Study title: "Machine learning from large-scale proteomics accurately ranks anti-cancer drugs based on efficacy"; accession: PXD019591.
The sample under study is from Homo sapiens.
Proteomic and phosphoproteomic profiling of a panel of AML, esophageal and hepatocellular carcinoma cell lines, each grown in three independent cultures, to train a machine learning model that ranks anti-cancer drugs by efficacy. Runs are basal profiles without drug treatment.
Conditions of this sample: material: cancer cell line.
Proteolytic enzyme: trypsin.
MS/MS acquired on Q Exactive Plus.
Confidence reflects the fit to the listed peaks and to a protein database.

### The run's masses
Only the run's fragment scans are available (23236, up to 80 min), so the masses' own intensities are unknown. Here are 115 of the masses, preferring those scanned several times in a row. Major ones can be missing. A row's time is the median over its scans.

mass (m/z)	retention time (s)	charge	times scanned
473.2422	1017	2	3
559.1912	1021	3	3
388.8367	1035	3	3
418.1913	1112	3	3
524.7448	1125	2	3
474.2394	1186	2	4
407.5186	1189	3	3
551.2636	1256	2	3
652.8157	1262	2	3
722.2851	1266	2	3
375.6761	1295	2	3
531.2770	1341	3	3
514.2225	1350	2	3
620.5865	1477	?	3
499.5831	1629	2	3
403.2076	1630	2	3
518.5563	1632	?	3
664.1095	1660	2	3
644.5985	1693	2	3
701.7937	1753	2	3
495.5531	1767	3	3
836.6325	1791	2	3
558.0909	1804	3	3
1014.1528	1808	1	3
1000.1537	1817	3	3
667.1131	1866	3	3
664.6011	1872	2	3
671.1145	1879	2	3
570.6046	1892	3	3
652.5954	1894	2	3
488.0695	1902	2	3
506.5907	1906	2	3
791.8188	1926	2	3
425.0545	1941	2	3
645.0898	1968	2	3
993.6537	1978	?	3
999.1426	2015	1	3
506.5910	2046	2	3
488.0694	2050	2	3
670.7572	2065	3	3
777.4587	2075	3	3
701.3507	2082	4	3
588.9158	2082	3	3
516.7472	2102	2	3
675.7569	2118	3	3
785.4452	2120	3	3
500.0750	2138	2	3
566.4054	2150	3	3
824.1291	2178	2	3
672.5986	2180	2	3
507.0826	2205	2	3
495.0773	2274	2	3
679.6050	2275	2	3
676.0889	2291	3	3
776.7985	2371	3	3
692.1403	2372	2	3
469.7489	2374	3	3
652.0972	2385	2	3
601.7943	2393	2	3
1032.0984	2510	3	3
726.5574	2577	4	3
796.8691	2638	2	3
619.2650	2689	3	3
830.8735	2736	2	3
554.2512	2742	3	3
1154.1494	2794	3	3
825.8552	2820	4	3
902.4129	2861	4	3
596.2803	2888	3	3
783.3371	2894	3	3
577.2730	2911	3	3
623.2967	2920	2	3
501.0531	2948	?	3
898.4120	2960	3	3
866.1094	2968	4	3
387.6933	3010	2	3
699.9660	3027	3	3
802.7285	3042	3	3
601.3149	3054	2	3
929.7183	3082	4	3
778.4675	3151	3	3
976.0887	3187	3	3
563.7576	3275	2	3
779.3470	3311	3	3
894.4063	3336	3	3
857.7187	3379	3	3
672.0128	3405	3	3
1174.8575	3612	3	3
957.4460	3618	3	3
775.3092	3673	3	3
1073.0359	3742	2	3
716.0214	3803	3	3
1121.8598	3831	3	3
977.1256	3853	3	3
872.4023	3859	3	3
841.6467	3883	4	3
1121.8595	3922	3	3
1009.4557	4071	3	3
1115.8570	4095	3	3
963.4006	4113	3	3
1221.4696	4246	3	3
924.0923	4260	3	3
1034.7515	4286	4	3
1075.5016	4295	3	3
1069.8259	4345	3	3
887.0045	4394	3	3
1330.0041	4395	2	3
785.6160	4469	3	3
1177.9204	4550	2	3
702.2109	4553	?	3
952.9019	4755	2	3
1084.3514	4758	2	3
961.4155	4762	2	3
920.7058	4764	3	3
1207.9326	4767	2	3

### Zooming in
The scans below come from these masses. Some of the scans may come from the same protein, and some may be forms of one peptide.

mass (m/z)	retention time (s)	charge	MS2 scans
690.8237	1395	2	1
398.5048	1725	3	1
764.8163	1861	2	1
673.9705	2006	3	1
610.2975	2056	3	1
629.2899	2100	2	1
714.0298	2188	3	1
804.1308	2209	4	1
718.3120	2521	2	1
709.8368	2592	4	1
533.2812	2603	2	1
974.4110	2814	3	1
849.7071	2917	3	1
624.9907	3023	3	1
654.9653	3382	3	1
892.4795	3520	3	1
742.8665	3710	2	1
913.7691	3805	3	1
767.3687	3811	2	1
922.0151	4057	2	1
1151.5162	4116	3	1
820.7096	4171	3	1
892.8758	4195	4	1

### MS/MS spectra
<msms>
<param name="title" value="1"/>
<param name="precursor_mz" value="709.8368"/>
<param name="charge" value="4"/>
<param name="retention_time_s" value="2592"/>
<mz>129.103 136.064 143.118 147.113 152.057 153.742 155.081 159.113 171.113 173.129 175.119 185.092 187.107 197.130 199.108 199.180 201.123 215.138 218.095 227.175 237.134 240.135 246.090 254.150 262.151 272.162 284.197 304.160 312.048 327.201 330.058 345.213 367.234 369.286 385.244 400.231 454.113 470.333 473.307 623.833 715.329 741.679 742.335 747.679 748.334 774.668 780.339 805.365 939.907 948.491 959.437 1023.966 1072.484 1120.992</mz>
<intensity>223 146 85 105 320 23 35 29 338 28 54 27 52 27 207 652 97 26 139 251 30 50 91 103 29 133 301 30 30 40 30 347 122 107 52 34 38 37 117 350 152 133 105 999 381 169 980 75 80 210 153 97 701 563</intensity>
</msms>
Fragment assignments: y1 +K = 147.11; y3 +PT = 345.21; y4 +K = 473.31; y9 = 948.49; y22+++ = 780.34; b2 +LL = 227.18; b3 +G = 284.20; y1-H2O = 129.10; y3-H2O = 327.20; y19-H3PO4++ = 959.44; y21-H3PO4++ = 1072.48; a2 = 199.18; internal LG-CO = 143.12; internal LG = 171.11; internal LT-H2O = 197.13; internal TP = 199.11; internal LT = 215.14; internal GLT-H2O = 254.15; internal GLT = 272.16; internal LGLT = 385.24
Plausible peptides:
1. LLGLTPPEGGAGDRS(ph)EEEASSTEKPTK (very weak)
2. LLGLTPPEGGAGDRSEEEASS(ph)TEKPTK (very weak)
3. LLGLTPPEGGAGDRSEEEASST(ph)EKPTK (very weak)
4. LLGLTPPEGGAGDRSEEEAS(ph)STEKPTK (very weak)
Too few site-determining ions to place the modification firmly.
From: Nucleolar protein 12 (NOL12, Q9UGY1)

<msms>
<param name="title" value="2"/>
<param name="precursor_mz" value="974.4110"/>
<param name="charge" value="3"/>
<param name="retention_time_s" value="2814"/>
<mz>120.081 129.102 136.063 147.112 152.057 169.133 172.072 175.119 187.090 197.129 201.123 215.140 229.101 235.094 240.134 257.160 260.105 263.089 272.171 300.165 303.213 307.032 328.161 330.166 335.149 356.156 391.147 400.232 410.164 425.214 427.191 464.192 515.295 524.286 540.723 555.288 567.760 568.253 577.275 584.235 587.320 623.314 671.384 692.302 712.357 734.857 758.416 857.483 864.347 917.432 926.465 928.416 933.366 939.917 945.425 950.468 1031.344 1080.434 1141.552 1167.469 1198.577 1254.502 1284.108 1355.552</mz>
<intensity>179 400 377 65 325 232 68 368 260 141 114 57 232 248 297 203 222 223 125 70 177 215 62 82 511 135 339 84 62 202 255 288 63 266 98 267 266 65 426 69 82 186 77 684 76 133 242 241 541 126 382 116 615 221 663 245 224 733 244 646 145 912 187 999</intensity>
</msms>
Fragment assignments: y1 +R = 175.12; y2 +C(cam) = 335.15; y3 +E = 464.19; y4 +L = 577.28; y5 +D = 692.30; y7 +GD = 864.35; y8 +S(ph) = 1031.34; b2 +MM = 263.09; b3 +Q = 391.15; b9 = 945.43; b11 +PV = 1141.55; b12 +G = 1198.58; b15++ +GNV = 734.86; y8-H3PO4 = 933.37; y9-H3PO4 = 1080.43; y9-H3PO4++ = 540.72; y10-H3PO4 = 1167.47; y10-H3PO4++ = 584.24; y11-H3PO4 = 1254.50; y12-H3PO4 = 1355.55; y18-H3PO4++ = 939.92; b6-H2O++ = 328.16; a2 = 235.09; a9 = 917.43; internal PV-CO = 169.13; internal GN = 172.07; internal PV = 197.13; internal VT = 201.12; internal QK = 257.16; internal MQ = 260.11; internal PGSN = 356.16; internal PVGGN = 425.21; internal PGSNA = 427.19; internal PVGGNV = 524.29; imm F = 120.08
Plausible peptides:
1. MMQKPGSNAPVGGNVTSSFS(ph)GDDLEC(cam)R (very strong)
From: Cancer/testis antigen family 45 member A1 (CT45A1, Q5HYN5) (or a close relative)

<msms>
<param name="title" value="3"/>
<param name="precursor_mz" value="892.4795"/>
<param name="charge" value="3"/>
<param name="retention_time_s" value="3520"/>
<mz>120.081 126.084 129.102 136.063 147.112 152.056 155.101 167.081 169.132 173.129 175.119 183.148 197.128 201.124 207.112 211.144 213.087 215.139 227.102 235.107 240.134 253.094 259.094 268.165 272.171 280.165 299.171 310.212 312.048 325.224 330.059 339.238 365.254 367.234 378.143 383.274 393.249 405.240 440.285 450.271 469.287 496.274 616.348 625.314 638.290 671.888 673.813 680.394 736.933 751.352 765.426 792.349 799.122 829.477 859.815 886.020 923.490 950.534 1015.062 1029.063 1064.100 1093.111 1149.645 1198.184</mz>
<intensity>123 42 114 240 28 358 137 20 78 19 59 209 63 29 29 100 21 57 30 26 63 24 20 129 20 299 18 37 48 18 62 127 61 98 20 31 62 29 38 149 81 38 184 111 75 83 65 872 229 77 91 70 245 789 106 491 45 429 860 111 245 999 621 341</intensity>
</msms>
Fragment assignments: y1 +K = 147.11; y9++ = 469.29; y13++ = 680.39; y14++ +L = 736.93; y16++ +GQ = 829.48; y17++ +L = 886.02; y18++ +E = 950.53; y19++ +E = 1015.06; y21++ +GV = 1093.11; y22++ +L = 1149.65; y23++ +P = 1198.18; y23+++ = 799.12; b3 +S(ph)LP = 378.14; y1-H2O = 129.10; y13-NH3++ = 671.89; b3-H3PO4 = 280.17; b4-H3PO4 = 393.25; b5-H3PO4 = 450.27; a2 = 253.09; parent-H3PO4+++ = 859.82; internal PV-CO = 169.13; internal LP-CO = 183.15; internal PV = 197.13; internal LP = 211.14; internal EE = 259.09; internal PLG = 268.17; internal LGQ = 299.17; internal PLGV = 367.23; internal PLGVE = 496.27; internal PLGVEE = 625.31
Plausible peptides:
1. S(ph)LPLGVEELGQLPPVEGPGGRPLRK (very strong)
From: Regulator of G-protein signaling 14 (RGS14, O43566)

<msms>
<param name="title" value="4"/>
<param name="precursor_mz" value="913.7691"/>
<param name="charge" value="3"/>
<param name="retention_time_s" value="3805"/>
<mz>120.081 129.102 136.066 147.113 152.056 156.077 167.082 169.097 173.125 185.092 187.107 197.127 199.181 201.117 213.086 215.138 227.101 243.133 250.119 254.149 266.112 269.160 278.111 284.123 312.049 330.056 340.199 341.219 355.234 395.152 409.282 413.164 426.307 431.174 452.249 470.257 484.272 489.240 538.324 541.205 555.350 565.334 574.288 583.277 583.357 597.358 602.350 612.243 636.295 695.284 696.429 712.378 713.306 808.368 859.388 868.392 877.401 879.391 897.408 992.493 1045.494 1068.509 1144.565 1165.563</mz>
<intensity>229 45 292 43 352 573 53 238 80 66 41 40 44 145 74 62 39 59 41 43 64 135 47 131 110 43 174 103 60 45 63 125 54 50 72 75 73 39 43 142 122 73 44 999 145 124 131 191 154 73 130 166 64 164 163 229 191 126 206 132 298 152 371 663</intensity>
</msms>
Fragment assignments: y1 +H = 156.08; y2 +I = 269.16; y3 +A = 340.20; y7 = 868.39; y9 +SI = 1068.51; y10 +P = 1165.56; y10++ = 583.28; b4 = 431.17; b3-H2O = 284.12; b4-H2O = 413.16; internal PSPAV = 452.25; internal PSIY(ph) = 541.21; internal PAVPSI = 565.33; internal PSIY(ph)A = 612.24; internal PPPSQE = 636.30
Plausible peptides:
1. EATEPPPSQEGPSPAVPSIY(ph)ATLAIH (strong)
From: Leukocyte immunoglobulin-like receptor subfamily B member 1 (LILRB1, Q8NHL6)

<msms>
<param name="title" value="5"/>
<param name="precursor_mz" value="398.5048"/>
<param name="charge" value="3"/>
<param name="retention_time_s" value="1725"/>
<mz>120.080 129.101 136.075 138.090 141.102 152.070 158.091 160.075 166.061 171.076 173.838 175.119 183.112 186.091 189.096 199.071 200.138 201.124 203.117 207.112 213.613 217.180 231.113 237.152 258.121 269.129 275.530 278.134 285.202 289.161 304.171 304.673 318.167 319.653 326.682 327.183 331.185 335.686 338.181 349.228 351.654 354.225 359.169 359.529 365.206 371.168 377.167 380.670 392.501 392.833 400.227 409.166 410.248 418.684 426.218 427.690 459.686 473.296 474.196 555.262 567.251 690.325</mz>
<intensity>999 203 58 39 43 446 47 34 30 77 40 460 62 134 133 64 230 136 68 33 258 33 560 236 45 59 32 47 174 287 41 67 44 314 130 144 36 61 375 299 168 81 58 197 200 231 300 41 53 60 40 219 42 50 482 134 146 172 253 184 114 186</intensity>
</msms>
Fragment assignments: y1 +R = 175.12; y2 +N = 289.16; y3 +H = 426.22; y3++ = 213.61; y4 +E = 555.26; y4++ = 278.13; y5++ +M(ox) = 351.65; y6++ +D = 409.17; y7++ +T = 459.69; y1-NH3 = 158.09; y4-H2O++ = 269.13; y5-CH4SO++ = 319.65; y6-CH4SO++ = 377.17; y7-CH4SO++ = 427.69; b2-H2O = 258.12; b3-H2O = 359.17; b4-H2O = 474.20; parent-H2O+++ = 392.50; parent-NH3+++ = 392.83; imm F = 120.08
Plausible peptides:
1. QFTDM(ox)EHNR (very strong)
From: Fatty acid synthase (FASN, P49327)

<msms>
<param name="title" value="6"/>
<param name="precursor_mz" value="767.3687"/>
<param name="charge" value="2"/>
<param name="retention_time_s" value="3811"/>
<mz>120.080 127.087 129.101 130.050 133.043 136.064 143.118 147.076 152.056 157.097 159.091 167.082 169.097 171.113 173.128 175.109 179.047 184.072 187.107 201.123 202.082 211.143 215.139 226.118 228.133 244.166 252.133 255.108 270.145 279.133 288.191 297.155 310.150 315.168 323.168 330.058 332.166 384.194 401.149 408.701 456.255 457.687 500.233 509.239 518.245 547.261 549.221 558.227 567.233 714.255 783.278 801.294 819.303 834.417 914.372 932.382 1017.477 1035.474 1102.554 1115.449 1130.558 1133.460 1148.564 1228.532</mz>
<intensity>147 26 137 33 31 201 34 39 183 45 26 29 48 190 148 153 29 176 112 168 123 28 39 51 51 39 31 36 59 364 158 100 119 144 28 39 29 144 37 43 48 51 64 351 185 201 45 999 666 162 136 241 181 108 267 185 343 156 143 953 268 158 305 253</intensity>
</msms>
Fragment assignments: y2 +GV = 175.11; y3 +I = 288.19; b7 = 819.30; b8 +L = 932.38; b10 +NS = 1133.46; b10++ = 567.23; y2-H2O = 157.10; b4-H3PO4 = 384.19; b5-H3PO4 = 547.26; b6-H2O = 714.26; b7-H2O = 801.29; b7-H2O++ = 401.15; b8-H3PO4 = 834.42; b8-H2O = 914.37; b8-H2O++ = 457.69; b10-H3PO4 = 1035.47; b10-H2O = 1115.45; b10-H3PO4++ = 518.25; b10-H2O++ = 558.23; b11-H3PO4 = 1148.56; b11-H2O = 1228.53; internal IG-CO = 143.12; internal IG = 171.11; internal SL-CO = 173.13; internal NS-H2O = 184.07; internal SL = 201.12; internal NS = 202.08; internal LN = 228.13; internal SLN-H2O = 297.16; internal SLN = 315.17
Plausible peptides:
1. RASS(ph)YSSLNSLIGV (weak)
2. RAS(ph)SYSSLNSLIGV (weak)
Too few site-determining ions to place the modification firmly.
From: Regulatory-associated protein of mTOR (RPTOR, Q8N122)

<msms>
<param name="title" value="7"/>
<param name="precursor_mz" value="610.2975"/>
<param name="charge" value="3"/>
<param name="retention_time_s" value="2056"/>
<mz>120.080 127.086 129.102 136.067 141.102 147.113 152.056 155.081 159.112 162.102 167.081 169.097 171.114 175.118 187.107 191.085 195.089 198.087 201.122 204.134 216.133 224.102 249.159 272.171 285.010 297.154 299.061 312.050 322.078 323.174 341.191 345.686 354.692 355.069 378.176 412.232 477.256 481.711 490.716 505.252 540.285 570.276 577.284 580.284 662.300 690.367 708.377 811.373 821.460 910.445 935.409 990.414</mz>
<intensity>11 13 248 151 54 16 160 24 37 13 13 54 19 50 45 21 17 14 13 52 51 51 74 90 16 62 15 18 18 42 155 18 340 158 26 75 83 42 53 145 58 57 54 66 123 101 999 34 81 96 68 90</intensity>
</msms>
Fragment assignments: y1 +K = 147.11; y2 +G = 204.13; y3 +H = 341.19; y4 +A = 412.23; y5 +Q = 540.29; y7 +PA = 708.38; y7++ = 354.69; y8 +I = 821.46; y1-H2O = 129.10; y2-NH3 = 187.11; b9-H3PO4 = 811.37; b10-H3PO4 = 910.45; b10-H2O = 990.41; a2 = 191.09; internal PG-CO = 127.09; internal PA-CO = 141.10; internal PG = 155.08; internal PA = 169.10; internal HG = 195.09; internal SK = 216.13; internal PAQ = 297.15; internal PGS(ph) = 322.08; internal PAQAH = 505.25
Plausible peptides:
1. MSKPGS(ph)PGSVIPAQAHGK (moderate)
2. MS(ph)KPGSPGSVIPAQAHGK (very weak)
3. MSKPGSPGS(ph)VIPAQAHGK (very weak)
Too few site-determining ions to place the modification firmly.
From: Inactive histone-lysine N-methyltransferase 2E (KMT2E, Q8IZD2)

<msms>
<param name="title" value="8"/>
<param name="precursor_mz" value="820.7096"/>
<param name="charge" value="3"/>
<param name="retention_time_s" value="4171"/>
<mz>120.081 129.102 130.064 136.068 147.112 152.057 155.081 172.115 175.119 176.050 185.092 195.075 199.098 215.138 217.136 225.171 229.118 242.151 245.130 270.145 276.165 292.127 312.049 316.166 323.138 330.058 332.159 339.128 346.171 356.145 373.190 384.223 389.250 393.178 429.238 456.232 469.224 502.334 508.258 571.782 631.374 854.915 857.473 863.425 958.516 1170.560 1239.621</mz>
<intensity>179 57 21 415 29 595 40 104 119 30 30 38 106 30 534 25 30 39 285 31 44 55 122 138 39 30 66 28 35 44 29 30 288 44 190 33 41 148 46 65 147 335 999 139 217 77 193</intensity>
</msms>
Fragment assignments: y1 +R = 175.12; y2 +T = 276.17; y3 +L = 389.25; y4 +I = 502.33; y5 +E = 631.37; y7 +PE = 857.47; y7++ = 429.24; y8 +T = 958.52; b2 +ML = 245.13; b3 +A = 316.17; b4 +G = 373.19; y10-H3PO4++ = 571.78; y11-H3PO4 = 1239.62; a2 = 217.14; internal GP = 155.08; internal LT = 215.14; internal LAG = 242.15; internal AGY = 292.13; internal PEE = 356.15; internal AGYT = 393.18; internal PEEI = 469.22; imm F = 120.08
Plausible peptides:
1. MLAGYTPFANGPS(ph)DTPEEILTR (strong)
From: Ribosomal protein S6 kinase alpha-1 (RPS6KA1, Q15418)

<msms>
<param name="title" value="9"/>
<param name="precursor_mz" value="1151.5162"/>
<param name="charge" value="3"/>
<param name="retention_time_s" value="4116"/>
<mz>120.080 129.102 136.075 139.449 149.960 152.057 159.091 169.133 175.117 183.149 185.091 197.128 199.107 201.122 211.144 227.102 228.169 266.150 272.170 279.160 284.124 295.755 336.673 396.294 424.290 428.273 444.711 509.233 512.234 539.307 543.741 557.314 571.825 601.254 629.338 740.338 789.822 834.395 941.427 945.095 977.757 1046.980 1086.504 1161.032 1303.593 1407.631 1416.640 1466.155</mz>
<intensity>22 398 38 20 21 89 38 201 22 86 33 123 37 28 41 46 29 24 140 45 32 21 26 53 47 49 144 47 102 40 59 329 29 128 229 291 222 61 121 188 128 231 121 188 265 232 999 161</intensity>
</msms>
Fragment assignments: y1 +R = 175.12; y2 +P = 272.17; y3 +R = 428.27; y4 +E = 557.31; y4++ = 279.16; y5++ +D = 336.67; y7++ +SE = 444.71; y8++ +E = 509.23; b2 +KV = 228.17; b4 +PV = 424.29; y4-H2O = 539.31; y9-H3PO4++ = 543.74; y10-H3PO4++ = 601.25; y13-H3PO4++ = 789.82; b2-NH3 = 211.14; a4 = 396.29; internal PEG = 284.12; internal PEGLD = 512.23; imm W = 159.09
Plausible peptides:
1. KVPVPEGLDLDAWINEPLS(ph)DS(ph)ESEDERPR (moderate)
2. KVPVPEGLDLDAWINEPLS(ph)DSES(ph)EDERPR (very weak)
Too few site-determining ions to place the modification firmly.
From: Isoform 5 of AP-3 complex subunit delta-1 (AP3D1, O14617-5) (or a close relative)

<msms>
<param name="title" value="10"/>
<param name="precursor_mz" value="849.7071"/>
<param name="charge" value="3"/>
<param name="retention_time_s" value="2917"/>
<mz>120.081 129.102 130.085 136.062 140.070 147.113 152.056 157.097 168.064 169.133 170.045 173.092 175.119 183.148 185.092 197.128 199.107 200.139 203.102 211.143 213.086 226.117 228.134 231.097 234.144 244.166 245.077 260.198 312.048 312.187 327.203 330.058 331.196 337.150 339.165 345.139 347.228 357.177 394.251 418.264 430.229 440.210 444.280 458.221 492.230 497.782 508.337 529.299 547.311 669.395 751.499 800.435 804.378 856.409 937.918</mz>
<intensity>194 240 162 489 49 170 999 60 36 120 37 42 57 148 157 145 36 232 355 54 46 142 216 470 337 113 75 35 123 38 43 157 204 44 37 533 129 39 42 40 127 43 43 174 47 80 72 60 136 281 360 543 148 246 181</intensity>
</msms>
Fragment assignments: y1 +K = 147.11; y2 +S = 234.14; y3 +L = 347.23; y4 +A = 418.26; y5 +E = 547.31; b2 +TE = 231.10; b3 +N = 345.14; b4 +L = 458.22; y1-H2O = 129.10; y1-NH3 = 130.09; y5-H2O = 529.30; b2-H2O = 213.09; b4-H2O = 440.21; a2 = 203.10; a4 = 430.23; internal NLV = 327.20; internal ENL-H2O = 339.17; internal ENL = 357.18; imm F = 120.08
Plausible peptides:
1. TENLVLSSHTGFC(cam)QS(ph)SGDEALSK (weak)
2. TENLVLSSHTGFC(cam)QSS(ph)GDEALSK (weak)
Too few site-determining ions to place the modification firmly.
From: Transcriptional regulator ATRX (ATRX, P46100)

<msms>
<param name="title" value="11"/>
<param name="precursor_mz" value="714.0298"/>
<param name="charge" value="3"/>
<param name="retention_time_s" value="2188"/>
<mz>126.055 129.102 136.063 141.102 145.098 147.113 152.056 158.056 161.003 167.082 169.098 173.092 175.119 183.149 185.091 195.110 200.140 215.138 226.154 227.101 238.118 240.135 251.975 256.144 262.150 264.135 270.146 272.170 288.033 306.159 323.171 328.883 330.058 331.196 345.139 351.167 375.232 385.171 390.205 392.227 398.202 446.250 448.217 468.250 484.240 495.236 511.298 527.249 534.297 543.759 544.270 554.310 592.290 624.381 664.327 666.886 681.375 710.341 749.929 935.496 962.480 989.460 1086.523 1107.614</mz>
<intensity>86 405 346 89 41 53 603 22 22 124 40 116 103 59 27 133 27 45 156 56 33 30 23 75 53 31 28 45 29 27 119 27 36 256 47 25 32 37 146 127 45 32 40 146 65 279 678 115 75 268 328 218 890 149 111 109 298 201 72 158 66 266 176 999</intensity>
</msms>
Fragment assignments: y1 +R = 175.12; y2 +P = 272.17; y5 +PAA = 511.30; y6 +I = 624.38; y11 = 1107.61; y11++ = 554.31; y13++ +PK = 666.89; b2 +KA = 200.14; b5 +SQE = 544.27; y15-H3PO4++ = 749.93; b3-NH3 = 270.15; b4-NH3 = 398.20; b5-NH3 = 527.25; b7-H3PO4 = 710.34; b9-H3PO4 = 935.50; b9-H3PO4++ = 468.25; parent-H3PO4+++ = 681.38; internal PAA = 240.14; internal SQE = 345.14; internal PGTE = 385.17; internal PGTEV = 484.24
Plausible peptides:
1. KASQEPS(ph)PKPGTEVIPAAPR (strong)
From: FLYWCH family member 2 (FLYWCH2, Q96CP2)

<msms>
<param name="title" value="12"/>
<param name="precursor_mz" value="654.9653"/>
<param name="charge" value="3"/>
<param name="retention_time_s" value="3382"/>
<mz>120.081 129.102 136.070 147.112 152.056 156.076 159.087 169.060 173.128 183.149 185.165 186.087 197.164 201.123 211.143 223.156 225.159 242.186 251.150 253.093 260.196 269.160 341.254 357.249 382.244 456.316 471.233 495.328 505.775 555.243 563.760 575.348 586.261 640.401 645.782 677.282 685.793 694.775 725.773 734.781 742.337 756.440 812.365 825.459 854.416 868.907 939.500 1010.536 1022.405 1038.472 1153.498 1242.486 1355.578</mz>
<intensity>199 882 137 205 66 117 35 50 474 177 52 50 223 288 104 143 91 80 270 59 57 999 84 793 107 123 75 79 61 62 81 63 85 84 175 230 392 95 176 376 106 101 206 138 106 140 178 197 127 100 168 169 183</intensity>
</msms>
Fragment assignments: y2 +HI = 269.16; y3 +L = 382.24; y4 +L = 495.33; y7 +DED = 854.42; y11++ = 694.78; b2 +KL = 242.19; b3 +V = 341.25; b5 +SF = 575.35; b9++ = 555.24; b12++ +DED = 734.78; y2-H2O = 251.15; y9-H3PO4 = 1038.47; y10-H3PO4 = 1153.50; y11-H3PO4++ = 645.78; y14-H3PO4++ = 812.37; y15-H3PO4++ = 868.91; b2-NH3 = 225.16; b10-H3PO4++ = 563.76; b12-H3PO4++ = 685.79; b12-H2O++ = 725.77; b13-H3PO4++ = 742.34; internal HD = 253.09; internal VSFH = 471.23; imm F = 120.08
Plausible peptides:
1. KLVSFHDDS(ph)DEDLLHI (very strong)
From: Cation-independent mannose-6-phosphate receptor (IGF2R, P11717)

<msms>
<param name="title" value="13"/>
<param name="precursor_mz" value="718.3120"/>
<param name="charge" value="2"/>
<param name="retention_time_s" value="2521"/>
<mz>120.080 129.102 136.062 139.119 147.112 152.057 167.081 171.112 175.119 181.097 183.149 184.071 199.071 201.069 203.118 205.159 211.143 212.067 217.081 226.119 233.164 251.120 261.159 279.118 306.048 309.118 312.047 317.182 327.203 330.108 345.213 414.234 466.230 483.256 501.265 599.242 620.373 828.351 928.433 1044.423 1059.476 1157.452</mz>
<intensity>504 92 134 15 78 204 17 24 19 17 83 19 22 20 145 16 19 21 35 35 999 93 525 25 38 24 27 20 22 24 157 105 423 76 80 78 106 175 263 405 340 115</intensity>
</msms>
Fragment assignments: y1 +K = 147.11; y3 +PT = 345.21; y5 +SS(ph) = 599.24; y7 +TQ = 828.35; y9 +SE = 1044.42; b2 +IF = 261.16; y1-H2O = 129.10; y3-H2O = 327.20; y4-H3PO4 = 414.23; y5-H3PO4 = 501.27; y10-H2O = 1157.45; a2 = 233.16; internal SE-H2O = 199.07; internal SE = 217.08; internal FM-CO = 251.12; internal FM = 279.12; imm F = 120.08
Plausible peptides:
1. IFMSETQSS(ph)PTK (strong)
From: E3 SUMO-protein ligase PIAS2 (PIAS2, O75928)

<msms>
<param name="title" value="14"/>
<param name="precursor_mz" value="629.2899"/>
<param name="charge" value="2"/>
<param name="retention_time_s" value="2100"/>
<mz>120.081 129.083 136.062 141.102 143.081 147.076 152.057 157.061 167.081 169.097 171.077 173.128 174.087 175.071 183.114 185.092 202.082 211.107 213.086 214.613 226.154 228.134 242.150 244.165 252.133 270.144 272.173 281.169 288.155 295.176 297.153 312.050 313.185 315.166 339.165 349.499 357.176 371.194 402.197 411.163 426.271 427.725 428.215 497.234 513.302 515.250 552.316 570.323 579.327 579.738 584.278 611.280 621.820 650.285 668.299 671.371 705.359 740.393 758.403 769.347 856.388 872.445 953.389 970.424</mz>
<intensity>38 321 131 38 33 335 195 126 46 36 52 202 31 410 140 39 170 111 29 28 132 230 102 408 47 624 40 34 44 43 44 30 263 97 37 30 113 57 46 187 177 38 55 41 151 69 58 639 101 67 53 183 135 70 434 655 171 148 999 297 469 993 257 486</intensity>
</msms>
Fragment assignments: y2 +PK = 244.17; y3 +S(ph) = 411.16; y5 +SL = 611.28; y6 +G = 668.30; y7 +T = 769.35; y8 +S = 856.39; y9 +N = 970.42; b2 +SS = 175.07; b3 +L = 288.16; b4 +N = 402.20; y2-H2O = 226.15; y3-H3PO4 = 313.19; y4-H3PO4 = 426.27; y5-H3PO4 = 513.30; y6-H3PO4 = 570.32; y6-H2O = 650.29; y7-H3PO4 = 671.37; y8-H3PO4 = 758.40; y9-H3PO4 = 872.45; y9-NH3 = 953.39; b2-H2O = 157.06; b3-H2O = 270.14; a2 = 147.08; internal NS-CO = 174.09; internal NS = 202.08; internal LN = 228.13; internal SLN-H2O = 297.15; internal SLN = 315.17
Plausible peptides:
1. SSLNSTGSLS(ph)PK (very strong)
From: Epidermal growth factor receptor substrate 15-like 1 (EPS15L1, Q9UBC2)

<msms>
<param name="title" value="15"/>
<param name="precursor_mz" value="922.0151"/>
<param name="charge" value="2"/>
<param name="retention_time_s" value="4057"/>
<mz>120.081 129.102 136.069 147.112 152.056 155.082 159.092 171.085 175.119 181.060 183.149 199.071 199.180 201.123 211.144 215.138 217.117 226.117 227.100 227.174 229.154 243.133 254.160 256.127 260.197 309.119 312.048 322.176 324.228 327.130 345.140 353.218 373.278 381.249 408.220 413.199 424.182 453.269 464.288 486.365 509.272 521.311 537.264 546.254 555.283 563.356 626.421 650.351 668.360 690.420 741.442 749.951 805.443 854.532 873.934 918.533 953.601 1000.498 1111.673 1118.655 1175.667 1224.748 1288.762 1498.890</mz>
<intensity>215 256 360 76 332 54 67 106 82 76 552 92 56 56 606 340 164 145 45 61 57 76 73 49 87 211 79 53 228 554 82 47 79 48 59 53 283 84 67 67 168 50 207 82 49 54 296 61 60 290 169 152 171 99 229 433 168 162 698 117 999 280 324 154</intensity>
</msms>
Fragment assignments: y1 +K = 147.11; y2 +L = 260.20; y3 +L = 373.28; y4 +L = 486.37; y6 +GM(ox) = 690.42; y7 +D = 805.44; y8 +I = 918.53; y10 +TV = 1118.66; y11 +G = 1175.67; y12 +L = 1288.76; y14 +PL = 1498.89; y14++ = 749.95; b3 +ESQ = 345.14; b5 +PL = 555.28; b6 +L = 668.36; y1-H2O = 129.10; y6-CH4SO = 626.42; y8-CH4SO = 854.53; y9-CH4SO = 953.60; y11-CH4SO = 1111.67; y12-CH4SO = 1224.75; y14-NH3++ = 741.44; b2-H2O = 199.07; b3-H2O = 327.13; b4-H2O = 424.18; b5-H2O = 537.26; b6-H2O = 650.35; internal PLL = 324.23; internal PLLG = 381.25
Plausible peptides:
1. ESQPLLGTVIDGM(ox)LLLK (very strong)
From: Liver carboxylesterase 1 (CES1, P23141)

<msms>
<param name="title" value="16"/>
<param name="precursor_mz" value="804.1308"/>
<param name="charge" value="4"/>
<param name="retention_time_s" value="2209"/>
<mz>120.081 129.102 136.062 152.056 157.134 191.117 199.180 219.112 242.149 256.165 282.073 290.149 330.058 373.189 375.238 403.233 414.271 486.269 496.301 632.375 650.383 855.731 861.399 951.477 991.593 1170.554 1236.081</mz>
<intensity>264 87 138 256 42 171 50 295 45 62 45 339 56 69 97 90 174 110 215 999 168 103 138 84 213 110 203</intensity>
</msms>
Fragment assignments: y9 = 991.59; y9++ = 496.30; y16++ = 951.48; b2 +FA = 219.11; b3 +A = 290.15; b4 +L = 403.23; y1-H2O = 129.10; y4-H2O++ = 242.15; a2 = 191.12; a4 = 375.24; internal AAL = 256.17; imm F = 120.08
Plausible peptides:
1. FAALIQDQS(ph)EEEEEEEKHPPKPAKPEK (weak)
From: ATP-binding cassette sub-family F member 1 (ABCF1, Q8NE71), if the peptide is right

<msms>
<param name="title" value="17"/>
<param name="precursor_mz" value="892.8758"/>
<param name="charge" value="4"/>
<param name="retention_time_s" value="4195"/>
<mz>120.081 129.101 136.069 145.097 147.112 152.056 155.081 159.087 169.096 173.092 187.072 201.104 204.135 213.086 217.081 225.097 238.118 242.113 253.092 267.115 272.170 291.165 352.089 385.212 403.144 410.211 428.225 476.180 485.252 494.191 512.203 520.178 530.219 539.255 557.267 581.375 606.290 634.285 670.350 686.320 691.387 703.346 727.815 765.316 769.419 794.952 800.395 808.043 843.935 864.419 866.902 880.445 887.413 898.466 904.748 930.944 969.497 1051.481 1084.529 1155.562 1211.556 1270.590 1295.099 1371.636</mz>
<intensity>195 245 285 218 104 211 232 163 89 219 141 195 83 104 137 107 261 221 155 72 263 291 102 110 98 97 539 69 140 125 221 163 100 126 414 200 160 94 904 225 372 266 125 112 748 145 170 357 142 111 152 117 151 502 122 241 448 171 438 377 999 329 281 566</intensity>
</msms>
Fragment assignments: y1 +K = 147.11; y2 +G = 204.14; y3 +S = 291.17; y4 +H = 428.23; y5 +E = 557.27; y6 +L = 670.35; y7 +V = 769.42; y7++ = 385.21; y8 +E = 898.47; y9 +A = 969.50; y9++ = 485.25; y10 +D = 1084.53; y11 +A = 1155.56; y12 +D = 1270.59; y13 +T = 1371.64; y13++ = 686.32; y16++ +DFV = 866.90; y17++ +K = 930.94; y21++ = 1211.56; y21+++ = 808.04; b2 +AT = 173.09; y1-H2O = 129.10; y4-H2O = 410.21; y5-H2O = 539.26; y8-H2O = 880.45; b2-H2O = 155.08; b3-H2O = 242.11; b6-H2O = 530.22; a2 = 145.10; internal PA = 169.10; internal DA = 187.07; internal PD = 213.09; internal TD = 217.08; internal HS = 225.10; internal TDAD = 403.14; imm F = 120.08
Plausible peptides:
1. ATSSSNPS(ph)S(ph)PAPDWYKDFVTDADAEVLEHSGK (very weak)
2. ATSSS(ph)NPSS(ph)PAPDWYKDFVTDADAEVLEHSGK (very weak)
3. ATS(ph)SSNPSS(ph)PAPDWYKDFVTDADAEVLEHSGK (very weak)
4. ATSS(ph)SNPSS(ph)PAPDWYKDFVTDADAEVLEHSGK (very weak)
Too few site-determining ions to place the modification firmly.
From: Transcriptional regulator ATRX (ATRX, P46100), if the peptide is right

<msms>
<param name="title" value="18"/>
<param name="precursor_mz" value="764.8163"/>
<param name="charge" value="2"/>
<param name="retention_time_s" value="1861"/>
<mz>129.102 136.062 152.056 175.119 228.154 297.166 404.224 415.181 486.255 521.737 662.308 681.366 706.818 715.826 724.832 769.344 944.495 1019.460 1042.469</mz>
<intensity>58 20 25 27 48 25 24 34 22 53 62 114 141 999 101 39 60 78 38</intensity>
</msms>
Fragment assignments: y1 +R = 175.12; y4 +SAA = 404.22; y6 +EE = 662.31; y9 +LED = 1019.46; b3-H3PO4 = 297.17; b7-H3PO4 = 769.34; parent-H3PO4++ = 715.83
Plausible peptides:
1. RAS(ph)DLEDEESAAR (strong)
From: Zinc finger CCCH domain-containing protein 18 (ZC3H18, Q86VM9)

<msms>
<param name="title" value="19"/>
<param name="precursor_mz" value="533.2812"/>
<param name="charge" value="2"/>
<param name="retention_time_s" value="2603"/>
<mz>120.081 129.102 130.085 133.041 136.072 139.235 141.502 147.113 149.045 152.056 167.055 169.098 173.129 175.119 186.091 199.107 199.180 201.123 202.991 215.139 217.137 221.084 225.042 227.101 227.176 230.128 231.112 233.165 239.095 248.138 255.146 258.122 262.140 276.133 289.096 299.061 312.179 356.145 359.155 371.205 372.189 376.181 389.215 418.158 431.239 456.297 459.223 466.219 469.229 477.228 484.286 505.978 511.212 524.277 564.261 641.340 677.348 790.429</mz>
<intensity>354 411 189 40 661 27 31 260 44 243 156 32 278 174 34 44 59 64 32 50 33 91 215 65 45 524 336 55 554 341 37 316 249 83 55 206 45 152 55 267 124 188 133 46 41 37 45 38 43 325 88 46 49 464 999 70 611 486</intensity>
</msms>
Fragment assignments: y1 +K = 147.11; y2 +D = 262.14; y3 +N = 376.18; y4 +T = 477.23; y5 +S = 564.26; y6 +L = 677.35; y7 +L = 790.43; b2 +QF = 276.13; b3 +L = 389.22; y1-H2O = 129.10; y1-NH3 = 130.09; y3-NH3 = 359.16; y4-H2O = 459.22; b2-H2O = 258.12; b3-H2O = 371.21; b3-NH3 = 372.19; b4-H2O = 484.29; a2 = 248.14; parent-H2O++ = 524.28; internal LS-CO = 173.13; internal LL-CO = 199.18; internal LS = 201.12; internal LL = 227.18; internal STND = 418.16; imm F = 120.08
Plausible peptides:
1. QFLLSTNDK (very strong)
From: Serine/threonine-protein phosphatase 2A 55 kDa regulatory subunit B alpha isoform (PPP2R2A, P63151)

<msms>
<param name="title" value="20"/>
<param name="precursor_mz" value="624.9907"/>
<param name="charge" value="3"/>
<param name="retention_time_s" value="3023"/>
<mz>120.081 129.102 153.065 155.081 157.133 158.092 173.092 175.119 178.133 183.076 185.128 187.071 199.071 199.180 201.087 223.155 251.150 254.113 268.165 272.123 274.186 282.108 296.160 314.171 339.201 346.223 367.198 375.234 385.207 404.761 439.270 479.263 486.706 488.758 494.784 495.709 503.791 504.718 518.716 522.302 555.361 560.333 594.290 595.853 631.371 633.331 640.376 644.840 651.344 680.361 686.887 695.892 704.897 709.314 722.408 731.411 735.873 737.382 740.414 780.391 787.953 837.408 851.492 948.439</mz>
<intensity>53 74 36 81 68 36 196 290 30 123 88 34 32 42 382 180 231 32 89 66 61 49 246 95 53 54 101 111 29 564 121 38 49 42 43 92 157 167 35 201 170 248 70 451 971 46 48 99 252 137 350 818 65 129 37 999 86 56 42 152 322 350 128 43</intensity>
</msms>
Fragment assignments: y1 +R = 175.12; y2 +V = 274.19; y5 +PAL = 555.36; y7++ +PR = 404.76; y11++ = 644.84; y12++ +A = 680.36; b2 +EA = 201.09; b3 +L = 314.17; b4 +A = 385.21; y1-NH3 = 158.09; y8-H3PO4++ = 439.27; y9-H3PO4++ = 503.79; y10-H3PO4++ = 560.33; y11-H3PO4++ = 595.85; y12-H3PO4++ = 631.37; y13-H3PO4++ = 695.89; y13-H2O++ = 735.87; y14-H3PO4++ = 731.41; y15-H3PO4++ = 787.95; b2-H2O = 183.08; b3-H2O = 296.16; b4-H2O = 367.20; a2 = 173.09; internal AL-CO = 157.13; internal AL = 185.13; internal AEA-H2O = 254.11; internal AEA = 272.12
Plausible peptides:
1. EALAEAALES(ph)PRPALVR (very strong)
From: Na(+)/H(+) exchange regulatory cofactor NHE-RF1 (NHERF1, O14745)

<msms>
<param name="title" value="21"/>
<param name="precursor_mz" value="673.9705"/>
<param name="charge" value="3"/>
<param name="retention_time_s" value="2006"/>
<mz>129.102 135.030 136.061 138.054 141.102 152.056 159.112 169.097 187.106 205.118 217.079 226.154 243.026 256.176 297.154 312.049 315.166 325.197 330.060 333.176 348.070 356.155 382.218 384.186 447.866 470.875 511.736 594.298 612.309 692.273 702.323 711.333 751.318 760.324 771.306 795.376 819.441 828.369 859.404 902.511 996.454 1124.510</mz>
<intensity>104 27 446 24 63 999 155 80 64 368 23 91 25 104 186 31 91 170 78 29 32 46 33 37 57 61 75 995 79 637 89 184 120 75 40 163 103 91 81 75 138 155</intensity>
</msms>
Fragment assignments: y2 +SV = 205.12; y3 +Q = 333.18; b2 +RV = 256.18; b6 = 692.27; b14++ = 760.32; y2-H2O = 187.11; y3-H2O = 315.17; b3-H3PO4 = 325.20; b4-H3PO4 = 382.22; b6-H3PO4 = 594.30; b8-H3PO4 = 819.44; b14-H3PO4++ = 711.33; b14-H2O++ = 751.32; b16-H3PO4++ = 795.38; b17-H3PO4++ = 859.40; internal PA-CO = 141.10; internal PA = 169.10; internal PK = 226.15; internal PAQ = 297.15; internal PGSN = 356.16; internal SPAQ = 384.19
Plausible peptides:
1. RVS(ph)GPDPKPGSNC(cam)SPAQSV (strong)
From: Ubiquitin-like modifier-activating enzyme 1 (UBA1, P22314)

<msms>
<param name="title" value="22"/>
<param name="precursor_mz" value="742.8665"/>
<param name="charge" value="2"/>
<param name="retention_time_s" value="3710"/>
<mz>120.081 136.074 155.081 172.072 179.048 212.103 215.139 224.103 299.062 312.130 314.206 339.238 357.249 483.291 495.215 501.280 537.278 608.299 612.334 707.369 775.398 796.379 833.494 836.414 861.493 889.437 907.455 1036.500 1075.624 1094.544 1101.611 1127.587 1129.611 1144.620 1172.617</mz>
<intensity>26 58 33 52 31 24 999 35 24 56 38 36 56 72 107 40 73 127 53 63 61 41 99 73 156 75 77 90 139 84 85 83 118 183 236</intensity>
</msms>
Fragment assignments: -
Plausible peptides: unknown

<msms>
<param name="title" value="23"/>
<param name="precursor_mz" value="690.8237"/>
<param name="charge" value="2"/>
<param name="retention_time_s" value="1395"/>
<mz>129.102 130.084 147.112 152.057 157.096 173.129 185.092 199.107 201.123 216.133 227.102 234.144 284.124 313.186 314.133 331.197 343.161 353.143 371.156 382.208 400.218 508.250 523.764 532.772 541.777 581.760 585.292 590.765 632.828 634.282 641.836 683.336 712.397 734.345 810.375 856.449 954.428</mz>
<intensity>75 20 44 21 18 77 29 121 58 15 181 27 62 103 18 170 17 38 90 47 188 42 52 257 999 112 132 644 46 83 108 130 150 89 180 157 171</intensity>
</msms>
Fragment assignments: y1 +K = 147.11; y2 +S = 234.14; y3 +P = 331.20; y7 = 810.38; y9 +GS = 954.43; y11++ +PE = 590.77; y12++ +S = 634.28; b2 +LS = 201.12; y1-H2O = 129.10; y1-NH3 = 130.08; y2-H2O = 216.13; y3-H2O = 313.19; y4-H3PO4 = 400.22; y7-H3PO4 = 712.40; y9-H3PO4 = 856.45; y11-H3PO4++ = 541.78; y11-H2O++ = 581.76; y12-H3PO4++ = 585.29; a2 = 173.13; parent-H3PO4++ = 641.84; internal SP-CO = 157.10; internal SP = 185.09; internal PE-CO = 199.11; internal PE = 227.10; internal PEG = 284.12; internal SPE = 314.13; internal SPEG = 371.16
Plausible peptides:
1. LSPEGSPSKS(ph)PSK (strong)
From: Gamma-adducin (ADD3, Q9UEY8)

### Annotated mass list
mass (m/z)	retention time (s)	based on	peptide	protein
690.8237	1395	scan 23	LSPEGSPSKS(ph)PSK	ADD3
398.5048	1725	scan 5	QFTDM(ox)EHNR	FASN
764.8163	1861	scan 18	RAS(ph)DLEDEESAAR	ZC3H18
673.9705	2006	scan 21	RVS(ph)GPDPKPGSNC(cam)SPAQSV	UBA1
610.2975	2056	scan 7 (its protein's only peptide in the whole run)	MSKPGS(ph)PGSVIPAQAHGK (site uncertain)	KMT2E (rests on one peptide)
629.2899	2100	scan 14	SSLNSTGSLS(ph)PK	EPS15L1
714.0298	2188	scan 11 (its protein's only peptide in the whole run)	KASQEPS(ph)PKPGTEVIPAAPR	FLYWCH2 (rests on one peptide)
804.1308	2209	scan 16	FAALIQDQS(ph)EEEEEEEKHPPKPAKPEK (uncertain)	ABCF1, if the peptide is right
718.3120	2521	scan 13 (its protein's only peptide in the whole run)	IFMSETQSS(ph)PTK	PIAS2 (rests on one peptide)
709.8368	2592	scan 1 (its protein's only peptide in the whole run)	LLGLTPPEGGAGDRS(ph)EEEASSTEKPTK (site uncertain)	NOL12 (rests on one peptide)
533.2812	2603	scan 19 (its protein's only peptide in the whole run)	QFLLSTNDK	PPP2R2A (rests on one peptide)
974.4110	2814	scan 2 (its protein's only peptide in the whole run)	MMQKPGSNAPVGGNVTSSFS(ph)GDDLEC(cam)R	CT45A1 (or a close relative) (rests on one peptide)
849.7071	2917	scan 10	TENLVLSSHTGFC(cam)QS(ph)SGDEALSK (site uncertain)	ATRX
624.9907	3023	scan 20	EALAEAALES(ph)PRPALVR	NHERF1
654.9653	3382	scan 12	KLVSFHDDS(ph)DEDLLHI	IGF2R
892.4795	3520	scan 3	S(ph)LPLGVEELGQLPPVEGPGGRPLRK	RGS14
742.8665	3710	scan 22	unlabelled	-
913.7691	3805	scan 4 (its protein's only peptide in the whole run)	EATEPPPSQEGPSPAVPSIY(ph)ATLAIH	LILRB1 (rests on one peptide)
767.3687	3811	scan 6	RASS(ph)YSSLNSLIGV (site uncertain)	RPTOR
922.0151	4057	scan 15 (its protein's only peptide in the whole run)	ESQPLLGTVIDGM(ox)LLLK	CES1 (rests on one peptide)
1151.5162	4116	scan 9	KVPVPEGLDLDAWINEPLS(ph)DS(ph)ESEDERPR (site uncertain)	AP3D1 (or a close relative)
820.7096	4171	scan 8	MLAGYTPFANGPS(ph)DTPEEILTR	RPS6KA1
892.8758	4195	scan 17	ATSSSNPS(ph)S(ph)PAPDWYKDFVTDADAEVLEHSGK (only a guess)	ATRX, if the peptide is right